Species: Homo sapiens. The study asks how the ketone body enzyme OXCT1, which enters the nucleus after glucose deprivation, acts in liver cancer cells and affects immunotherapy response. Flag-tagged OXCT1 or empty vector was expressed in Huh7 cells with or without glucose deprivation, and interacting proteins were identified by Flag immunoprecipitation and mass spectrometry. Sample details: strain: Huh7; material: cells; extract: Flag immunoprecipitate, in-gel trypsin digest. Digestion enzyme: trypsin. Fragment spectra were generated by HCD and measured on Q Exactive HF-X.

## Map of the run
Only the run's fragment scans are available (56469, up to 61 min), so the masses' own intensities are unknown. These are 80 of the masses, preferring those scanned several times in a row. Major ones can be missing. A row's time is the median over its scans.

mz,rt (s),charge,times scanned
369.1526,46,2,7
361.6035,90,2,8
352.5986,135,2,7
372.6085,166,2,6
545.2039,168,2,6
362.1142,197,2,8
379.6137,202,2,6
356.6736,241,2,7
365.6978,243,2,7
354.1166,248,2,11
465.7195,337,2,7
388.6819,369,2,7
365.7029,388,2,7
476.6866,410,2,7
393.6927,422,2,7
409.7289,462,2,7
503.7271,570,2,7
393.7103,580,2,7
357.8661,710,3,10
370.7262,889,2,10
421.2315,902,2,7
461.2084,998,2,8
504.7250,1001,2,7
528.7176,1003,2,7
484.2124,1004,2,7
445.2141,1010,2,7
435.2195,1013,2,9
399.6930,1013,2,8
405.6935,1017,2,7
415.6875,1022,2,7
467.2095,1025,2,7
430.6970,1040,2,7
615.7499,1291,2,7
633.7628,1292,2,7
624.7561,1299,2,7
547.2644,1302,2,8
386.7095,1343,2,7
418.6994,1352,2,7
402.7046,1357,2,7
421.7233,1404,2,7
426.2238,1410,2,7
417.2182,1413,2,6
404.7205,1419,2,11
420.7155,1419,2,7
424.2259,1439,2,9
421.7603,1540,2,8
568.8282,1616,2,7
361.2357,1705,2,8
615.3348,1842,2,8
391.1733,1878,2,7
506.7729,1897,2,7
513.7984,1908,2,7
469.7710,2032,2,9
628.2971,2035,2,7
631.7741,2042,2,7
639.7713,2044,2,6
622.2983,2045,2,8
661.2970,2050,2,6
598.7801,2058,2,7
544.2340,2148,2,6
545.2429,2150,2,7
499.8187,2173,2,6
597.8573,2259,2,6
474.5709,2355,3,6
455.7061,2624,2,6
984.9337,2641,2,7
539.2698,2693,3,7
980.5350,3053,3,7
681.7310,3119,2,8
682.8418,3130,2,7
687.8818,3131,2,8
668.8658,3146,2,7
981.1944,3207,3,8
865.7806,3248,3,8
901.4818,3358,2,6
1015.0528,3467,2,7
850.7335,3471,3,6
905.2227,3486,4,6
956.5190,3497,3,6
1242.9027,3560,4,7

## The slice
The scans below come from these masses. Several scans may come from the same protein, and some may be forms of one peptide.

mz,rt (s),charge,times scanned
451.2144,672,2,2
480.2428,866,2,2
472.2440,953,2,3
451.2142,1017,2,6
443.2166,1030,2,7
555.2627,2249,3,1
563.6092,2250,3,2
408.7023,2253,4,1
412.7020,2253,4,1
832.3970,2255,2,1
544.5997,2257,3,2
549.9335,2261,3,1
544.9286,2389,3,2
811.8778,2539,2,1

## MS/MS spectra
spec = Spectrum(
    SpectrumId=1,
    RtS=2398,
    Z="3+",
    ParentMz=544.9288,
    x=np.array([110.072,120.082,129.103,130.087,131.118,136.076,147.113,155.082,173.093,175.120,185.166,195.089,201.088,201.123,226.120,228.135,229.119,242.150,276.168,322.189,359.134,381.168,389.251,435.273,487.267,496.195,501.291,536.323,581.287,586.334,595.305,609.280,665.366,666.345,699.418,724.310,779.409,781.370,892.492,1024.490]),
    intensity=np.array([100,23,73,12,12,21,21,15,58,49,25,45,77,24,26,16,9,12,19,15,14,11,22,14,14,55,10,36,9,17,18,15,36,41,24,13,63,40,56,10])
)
Annotated peaks:
immonium H 110.072
immonium F 120.082
y1 175.120
b2 195.089
y2 322.189
int(GWD) 359.134
b3 381.168
y3 435.273
b4 496.195
a5 581.287
y4 595.305
b5 609.280
y5 666.345
b6 724.310
y6 781.370
y8 1024.490
Best match: HGWDIN(+0.98)KDAC(+57.02)LFR (99%)

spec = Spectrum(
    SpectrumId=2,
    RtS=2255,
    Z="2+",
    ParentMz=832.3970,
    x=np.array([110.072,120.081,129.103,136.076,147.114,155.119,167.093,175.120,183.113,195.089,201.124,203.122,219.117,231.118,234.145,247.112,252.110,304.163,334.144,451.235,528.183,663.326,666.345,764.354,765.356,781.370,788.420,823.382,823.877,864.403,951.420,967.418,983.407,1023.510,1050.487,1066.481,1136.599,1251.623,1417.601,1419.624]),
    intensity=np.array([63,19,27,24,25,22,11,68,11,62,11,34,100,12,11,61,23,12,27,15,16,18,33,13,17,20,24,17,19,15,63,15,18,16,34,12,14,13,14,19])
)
Against scan 1, the neutral mass is about 31.01 Da heavier. Recurring here: that scan's b2, y1, y5 and y6.
Annotated peaks:
immonium H 110.072
immonium F 120.081
a2 167.093
y1 175.120
b2 195.089
b4 528.183
y5 666.345
y6 781.370
prec-H2O++ 823.382
prec-NH3++ 823.877
y8 1023.510
y9 1136.599
y10 1251.623
Best match: HGW(+31.99)DINKDAC(+57.02)LFR (90%)

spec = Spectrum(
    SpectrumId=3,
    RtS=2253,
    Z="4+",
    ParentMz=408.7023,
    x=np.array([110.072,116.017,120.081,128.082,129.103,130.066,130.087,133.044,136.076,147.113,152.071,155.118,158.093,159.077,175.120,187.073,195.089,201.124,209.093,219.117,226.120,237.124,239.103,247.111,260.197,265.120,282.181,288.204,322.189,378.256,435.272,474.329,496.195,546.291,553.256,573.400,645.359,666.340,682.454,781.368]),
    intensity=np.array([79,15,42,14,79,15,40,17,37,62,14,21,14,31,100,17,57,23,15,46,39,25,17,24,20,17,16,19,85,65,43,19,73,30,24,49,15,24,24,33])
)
Relative to scan 1, this peptide measures about 0.98 Da lighter. The peaks in common include that scan's b2, b4, y1, y2, y3, y5 and y6.
Annotated peaks:
immonium H 110.072
immonium F 120.081
immonium C(cam) 133.044
y1-NH3 158.093
y1 175.120
b2 195.089
y2 322.189
y3 435.272
b4 496.195
y5 666.340
y6 781.368
Best match: HGWDINKDAC(+57.02)LFR (99%)

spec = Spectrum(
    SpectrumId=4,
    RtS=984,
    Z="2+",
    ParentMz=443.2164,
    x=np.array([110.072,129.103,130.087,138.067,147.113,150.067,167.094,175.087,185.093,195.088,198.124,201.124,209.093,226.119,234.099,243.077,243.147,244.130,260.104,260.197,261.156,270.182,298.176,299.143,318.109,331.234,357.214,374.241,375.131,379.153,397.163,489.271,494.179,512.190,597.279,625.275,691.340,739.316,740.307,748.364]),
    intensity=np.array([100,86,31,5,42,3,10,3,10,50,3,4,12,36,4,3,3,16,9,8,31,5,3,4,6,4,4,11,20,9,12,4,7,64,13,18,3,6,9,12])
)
Annotated peaks:
immonium H 110.072
y1-H2O 129.103
y1-NH3 130.087
y1 147.113
a2 167.094
b2 195.088
y2-H2O 243.147
y2-NH3 244.130
int(GW(+15.99)) 260.104
y2 261.156
int(W(+15.99)D) 318.109
y3-NH3 357.214
y3 374.241
int(GW(+15.99)D) 375.131
b3-H2O 379.153
b3 397.163
y4 489.271
b4-H2O 494.179
b4 512.190
a5 597.279
b5 625.275
y5 691.340
b6 739.316
y6 748.364
Best match: HGW(+15.99)DINK (90%)

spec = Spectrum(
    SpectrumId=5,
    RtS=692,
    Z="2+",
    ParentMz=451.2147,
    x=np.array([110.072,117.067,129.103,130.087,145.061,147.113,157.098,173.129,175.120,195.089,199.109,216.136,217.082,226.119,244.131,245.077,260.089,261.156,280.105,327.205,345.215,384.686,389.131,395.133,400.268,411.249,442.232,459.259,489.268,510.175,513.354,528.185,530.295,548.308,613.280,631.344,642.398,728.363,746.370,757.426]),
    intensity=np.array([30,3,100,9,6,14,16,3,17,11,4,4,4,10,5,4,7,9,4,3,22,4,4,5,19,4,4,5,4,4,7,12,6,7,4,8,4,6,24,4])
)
Against scan 2, this peptide measures about 762.36 Da lighter. Shared peaks include that scan's b2 and b4. Moved by the same mass: that scan's y10 to 489.268 (y4 here).
Annotated peaks:
immonium H 110.072
y1-H2O 129.103
y1-NH3 130.087
y1 147.113
b2 195.089
y2-NH3 244.131
y2 261.156
y4 489.268
b4-H2O 510.175
b4 528.185
Best match: HGW(+31.99)DINK (90%)

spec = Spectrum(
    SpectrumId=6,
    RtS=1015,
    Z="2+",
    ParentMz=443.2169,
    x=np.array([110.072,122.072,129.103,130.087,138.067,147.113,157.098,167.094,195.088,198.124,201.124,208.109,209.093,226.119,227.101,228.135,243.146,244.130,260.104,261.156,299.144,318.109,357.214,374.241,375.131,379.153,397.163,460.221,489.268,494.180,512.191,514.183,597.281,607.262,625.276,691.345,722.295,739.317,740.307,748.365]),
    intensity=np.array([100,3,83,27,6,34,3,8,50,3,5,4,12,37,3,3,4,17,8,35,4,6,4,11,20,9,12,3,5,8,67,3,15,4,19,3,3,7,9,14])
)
Same precursor as scan 4. Shared peaks include that scan's b5, b6, y1, y2, y3, y4, y5 and y6.
Annotated peaks:
immonium H 110.072
y1-H2O 129.103
y1-NH3 130.087
y1 147.113
a2 167.094
b2 195.088
int(IN) 228.135
y2-H2O 243.146
y2-NH3 244.130
int(GW(+15.99)) 260.104
y2 261.156
int(W(+15.99)D) 318.109
y3-NH3 357.214
y3 374.241
int(GW(+15.99)D) 375.131
b3-H2O 379.153
b3 397.163
y4 489.268
b4-H2O 494.180
b4 512.191
a5 597.281
b5-H2O 607.262
b5 625.276
y5 691.345
b6-NH3 722.295
b6 739.317
y6 748.365
Best match: HGW(+15.99)DINK (90%)

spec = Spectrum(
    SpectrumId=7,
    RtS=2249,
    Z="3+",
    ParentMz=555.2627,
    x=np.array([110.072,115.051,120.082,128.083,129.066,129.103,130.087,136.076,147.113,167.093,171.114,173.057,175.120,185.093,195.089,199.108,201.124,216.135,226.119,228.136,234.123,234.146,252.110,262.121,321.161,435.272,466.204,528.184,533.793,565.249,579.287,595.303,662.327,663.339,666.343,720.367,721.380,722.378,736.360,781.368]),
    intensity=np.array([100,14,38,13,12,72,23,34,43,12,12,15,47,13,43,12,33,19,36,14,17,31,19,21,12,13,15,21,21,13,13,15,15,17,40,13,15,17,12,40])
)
Same neutral mass as scan 2, at another charge and at about the same time. Shared peaks include that scan's b2, b4, y1, y5 and y6.
Annotated peaks:
immonium H 110.072
immonium F 120.082
a2 167.093
y1 175.120
b2 195.089
y3 435.272
b4 528.184
y4 595.303
y5 666.343
y6 781.368
Best match: HGW(+31.99)DINKDAC(+57.02)LFR (85%)

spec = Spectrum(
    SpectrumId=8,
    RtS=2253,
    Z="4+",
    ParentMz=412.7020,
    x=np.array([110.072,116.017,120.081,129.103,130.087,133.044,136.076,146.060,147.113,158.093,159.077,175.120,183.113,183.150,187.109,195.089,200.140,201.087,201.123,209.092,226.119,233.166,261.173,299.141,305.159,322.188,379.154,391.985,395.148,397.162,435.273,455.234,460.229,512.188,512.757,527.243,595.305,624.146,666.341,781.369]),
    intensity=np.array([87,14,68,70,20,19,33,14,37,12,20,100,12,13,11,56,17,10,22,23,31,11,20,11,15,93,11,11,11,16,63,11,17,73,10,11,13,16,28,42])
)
Compared with scan 3, this peptide measures about 16.00 Da heavier. Shared peaks include scan 3's b2, y1, y2, y3, y5 and y6. Shifted by that mass: that scan's b4 to 512.188.
Annotated peaks:
immonium H 110.072
immonium F 120.081
immonium C(cam) 133.044
y1-NH3 158.093
y1 175.120
b2 195.089
y2-NH3 305.159
y2 322.188
b3-H2O 379.154
b3 397.162
y3 435.273
y7++ 455.234
b4 512.188
b9++ 527.243
y4 595.305
y5 666.341
y6 781.369
Best match: HGW(+15.99)DINKDAC(+57.02)LFR (90%)

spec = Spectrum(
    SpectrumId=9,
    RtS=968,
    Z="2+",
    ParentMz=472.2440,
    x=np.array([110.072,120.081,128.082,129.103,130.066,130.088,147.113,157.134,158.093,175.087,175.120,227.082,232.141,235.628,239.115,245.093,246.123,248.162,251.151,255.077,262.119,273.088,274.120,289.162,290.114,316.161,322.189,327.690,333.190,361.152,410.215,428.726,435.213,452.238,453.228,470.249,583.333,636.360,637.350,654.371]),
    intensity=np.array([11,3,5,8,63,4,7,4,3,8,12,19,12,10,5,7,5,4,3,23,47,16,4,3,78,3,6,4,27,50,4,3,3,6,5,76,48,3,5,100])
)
Annotated peaks:
immonium H 110.072
y1-NH3 158.093
y1 175.120
y2 232.141
y4++ 235.628
int(HT) 239.115
int(W(+15.99)A-CO) 246.123
int(IH) 251.151
a2 262.119
int(W(+15.99)A) 274.120
b2 290.114
y3-NH3 316.161
int(AIH) 322.189
y6++ 327.690
y3 333.190
b3 361.152
y7++ 428.726
y4-H2O 452.238
y4 470.249
y5 583.333
y6-H2O 636.360
y6-NH3 637.350
y6 654.371
Best match: SW(+15.99)AIHTGR (90%)

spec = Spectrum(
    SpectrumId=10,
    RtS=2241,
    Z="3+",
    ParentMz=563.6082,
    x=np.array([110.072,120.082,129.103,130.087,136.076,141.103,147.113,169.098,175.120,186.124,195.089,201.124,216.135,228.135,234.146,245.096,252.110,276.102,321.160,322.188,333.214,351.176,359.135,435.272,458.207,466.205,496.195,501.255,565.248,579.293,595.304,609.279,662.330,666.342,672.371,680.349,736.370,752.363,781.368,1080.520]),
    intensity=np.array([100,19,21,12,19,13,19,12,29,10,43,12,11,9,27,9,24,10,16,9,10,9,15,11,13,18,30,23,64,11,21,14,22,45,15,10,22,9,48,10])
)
Against scan 3, the neutral mass is about 57.02 Da heavier. The peaks in common include scan 3's b2, b4, y1, y2, y3, y5 and y6.
Annotated peaks:
immonium H 110.072
immonium F 120.082
y1 175.120
b2 195.089
int(IN) 228.135
y2 322.188
int(GWD) 359.135
y3 435.272
b4 496.195
y4 595.304
b5 609.279
y5 666.342
y6 781.368
y8 1080.520
Best match: HGWDINK(+57.02)DAC(+57.02)LFR (75%)

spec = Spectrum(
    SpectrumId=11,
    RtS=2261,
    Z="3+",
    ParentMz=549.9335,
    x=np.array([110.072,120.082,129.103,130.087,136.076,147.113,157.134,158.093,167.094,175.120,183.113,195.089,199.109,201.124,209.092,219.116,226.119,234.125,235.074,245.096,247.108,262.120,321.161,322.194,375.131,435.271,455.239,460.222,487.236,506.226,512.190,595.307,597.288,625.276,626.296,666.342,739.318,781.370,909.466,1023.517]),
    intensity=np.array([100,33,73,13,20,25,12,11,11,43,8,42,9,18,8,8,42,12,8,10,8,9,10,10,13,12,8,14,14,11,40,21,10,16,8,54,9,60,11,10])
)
Same neutral mass as scan 8, at another charge and at about the same time. Recurring here: that scan's b2, b4, y1, y3, y4, y5, y6 and y7++.
Annotated peaks:
immonium H 110.072
immonium F 120.082
y1-NH3 158.093
a2 167.094
y1 175.120
b2 195.089
int(GW(+15.99)D) 375.131
y3 435.271
y7++ 455.239
b4 512.190
y4 595.307
b5 625.276
y5 666.342
b6 739.318
y6 781.370
y7 909.466
y8 1023.517
Best match: HGW(+15.99)DINKDAC(+57.02)LFR (75%)

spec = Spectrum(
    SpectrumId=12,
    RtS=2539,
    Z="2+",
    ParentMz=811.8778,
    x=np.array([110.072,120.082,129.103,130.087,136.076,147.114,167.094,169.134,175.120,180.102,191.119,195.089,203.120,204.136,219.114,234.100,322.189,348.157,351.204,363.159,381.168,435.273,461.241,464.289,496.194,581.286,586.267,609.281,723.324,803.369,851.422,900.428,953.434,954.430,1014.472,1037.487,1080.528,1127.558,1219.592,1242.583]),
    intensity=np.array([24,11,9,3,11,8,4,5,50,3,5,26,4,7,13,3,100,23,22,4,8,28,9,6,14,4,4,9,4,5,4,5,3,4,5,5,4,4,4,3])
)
Against scan 3, this peptide measures about 9.04 Da lighter. The peaks in common include scan 3's b2, b4, y1, y2 and y3.
Annotated peaks:
immonium H 110.072
immonium F 120.082
a2 167.094
y1 175.120
b2 195.089
y2 322.189
b3-H2O 363.159
b3 381.168
y3 435.273
b4 496.194
a5 581.286
y4 586.267
b5 609.281
b6 723.324
prec-NH3++ 803.369
b7 851.422
y7 900.428
y8 1014.472
b9 1037.487
y9 1127.558
y10 1242.583
Best match: HGWDINKDAC(+47.98)LFR (90%)

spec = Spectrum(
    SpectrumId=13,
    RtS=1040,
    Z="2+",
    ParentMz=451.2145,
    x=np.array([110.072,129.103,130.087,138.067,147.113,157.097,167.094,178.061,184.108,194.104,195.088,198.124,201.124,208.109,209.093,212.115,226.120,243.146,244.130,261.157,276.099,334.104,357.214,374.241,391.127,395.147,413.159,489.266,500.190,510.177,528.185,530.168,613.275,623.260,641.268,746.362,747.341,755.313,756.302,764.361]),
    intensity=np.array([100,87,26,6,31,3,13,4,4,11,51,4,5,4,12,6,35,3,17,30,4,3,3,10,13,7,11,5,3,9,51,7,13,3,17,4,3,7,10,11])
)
Same precursor as scan 5, but 6 min later. The peaks in common include scan 5's b2, b4, y1, y2 and y4.
Annotated peaks:
immonium H 110.072
y1-H2O 129.103
y1-NH3 130.087
y1 147.113
a2 167.094
b2 195.088
y2-H2O 243.146
y2-NH3 244.130
y2 261.157
int(GW(+31.99)) 276.099
int(W(+31.99)D) 334.104
y3-NH3 357.214
y3 374.241
int(GW(+31.99)D) 391.127
b3-H2O 395.147
b3 413.159
y4 489.266
a4 500.190
b4-H2O 510.177
b4 528.185
a5 613.275
b5-H2O 623.260
b5 641.268
b6 755.313
y6 764.361
Best match: HGW(+31.99)DINK (90%)

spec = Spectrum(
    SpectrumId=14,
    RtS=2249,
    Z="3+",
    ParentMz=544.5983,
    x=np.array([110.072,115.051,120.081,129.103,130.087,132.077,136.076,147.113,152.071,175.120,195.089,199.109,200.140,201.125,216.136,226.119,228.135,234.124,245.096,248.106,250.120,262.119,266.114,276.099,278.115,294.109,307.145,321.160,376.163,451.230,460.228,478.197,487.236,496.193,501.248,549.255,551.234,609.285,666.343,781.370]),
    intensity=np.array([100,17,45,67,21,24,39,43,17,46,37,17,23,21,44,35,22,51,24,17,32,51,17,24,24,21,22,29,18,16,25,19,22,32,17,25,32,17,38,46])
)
The same neutral mass as scan 3, in a different charge state and at about the same time. Shared peaks include scan 3's b2, b4, y1, y5 and y6.
Annotated peaks:
immonium H 110.072
immonium F 120.081
y1 175.120
b2 195.089
b4 496.193
b5 609.285
y5 666.343
y6 781.370
Best match: HGWDINKDAC(+57.02)LFR (99%)

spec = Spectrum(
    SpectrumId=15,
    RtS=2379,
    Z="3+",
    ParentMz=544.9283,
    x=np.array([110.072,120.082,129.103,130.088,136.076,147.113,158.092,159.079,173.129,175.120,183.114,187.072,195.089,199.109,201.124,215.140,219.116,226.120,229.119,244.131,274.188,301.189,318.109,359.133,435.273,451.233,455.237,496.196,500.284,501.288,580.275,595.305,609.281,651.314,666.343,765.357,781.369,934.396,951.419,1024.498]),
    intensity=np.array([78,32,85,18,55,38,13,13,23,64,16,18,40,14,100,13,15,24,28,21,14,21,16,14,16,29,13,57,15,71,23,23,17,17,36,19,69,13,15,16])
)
Same precursor as scan 1 and at about the same time. The peaks in common include scan 1's b4, b5, y1, y3, y4, y5, y6 and y8.
Annotated peaks:
immonium H 110.072
immonium F 120.082
y1-NH3 158.092
y1 175.120
b2 195.089
y3 435.273
y7++ 455.237
b4 496.196
y4 595.305
b5 609.281
y5 666.343
y6 781.369
y8 1024.498
Best match: HGWDIN(+0.98)KDAC(+57.02)LFR (98%)

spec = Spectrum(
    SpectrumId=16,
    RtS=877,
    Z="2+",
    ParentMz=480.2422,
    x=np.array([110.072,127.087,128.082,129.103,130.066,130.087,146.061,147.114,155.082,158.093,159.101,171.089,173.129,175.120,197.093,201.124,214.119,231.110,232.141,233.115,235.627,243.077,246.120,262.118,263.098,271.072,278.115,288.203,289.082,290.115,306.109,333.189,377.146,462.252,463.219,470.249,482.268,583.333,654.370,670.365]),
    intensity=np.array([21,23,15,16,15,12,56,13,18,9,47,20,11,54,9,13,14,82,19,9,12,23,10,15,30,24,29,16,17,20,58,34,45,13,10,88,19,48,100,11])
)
Against scan 9, this peptide measures about 16.00 Da heavier. The peaks in common include that scan's y1, y2, y3, y4, y4++, y5 and y6. Moved by the same mass: scan 9's b2 to 306.109, b3 to 377.146.
Annotated peaks:
immonium H 110.072
y1-NH3 158.093
y1 175.120
y2 232.141
y4++ 235.627
int(W(+31.99)A-CO) 262.118
a2 278.115
int(W(+31.99)A) 290.115
b2 306.109
y3 333.189
b3 377.146
y4 470.249
y5 583.333
y6 654.370
Best match: SW(+31.99)AIHTGR (90%)

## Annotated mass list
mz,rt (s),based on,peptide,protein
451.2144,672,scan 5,HGW(+31.99)DINK,IRF1
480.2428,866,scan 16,SW(+31.99)AIHTGR,IRF1
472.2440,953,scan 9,SW(+15.99)AIHTGR,IRF1
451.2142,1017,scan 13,HGW(+31.99)DINK,IRF1
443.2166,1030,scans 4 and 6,HGW(+15.99)DINK,IRF1
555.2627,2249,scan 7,HGW(+31.99)DINKDAC(+57.02)LFR,IRF1
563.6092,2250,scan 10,HGWDINK(+57.02)DAC(+57.02)LFR (uncertain),"IRF1, if the peptide is right"
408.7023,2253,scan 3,HGWDINKDAC(+57.02)LFR,IRF1
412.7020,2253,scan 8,HGW(+15.99)DINKDAC(+57.02)LFR,IRF1
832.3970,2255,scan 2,HGW(+31.99)DINKDAC(+57.02)LFR,IRF1
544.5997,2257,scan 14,HGWDINKDAC(+57.02)LFR,IRF1
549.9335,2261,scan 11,HGW(+15.99)DINKDAC(+57.02)LFR (uncertain),"IRF1, if the peptide is right"
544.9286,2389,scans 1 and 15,HGWDIN(+0.98)KDAC(+57.02)LFR,IRF1
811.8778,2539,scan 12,HGWDINKDAC(+47.98)LFR,IRF1

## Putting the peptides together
- Scans 1, 2, 3, 4, 5, 6, 7, 8, 9, 12, 13, 14, 15 and 16: 3 peptides of Interferon regulatory factor 1 (IRF1, P10914). These scans cover residues 44-64 of its 325 residues. Scans 10 and 11 may belong here too.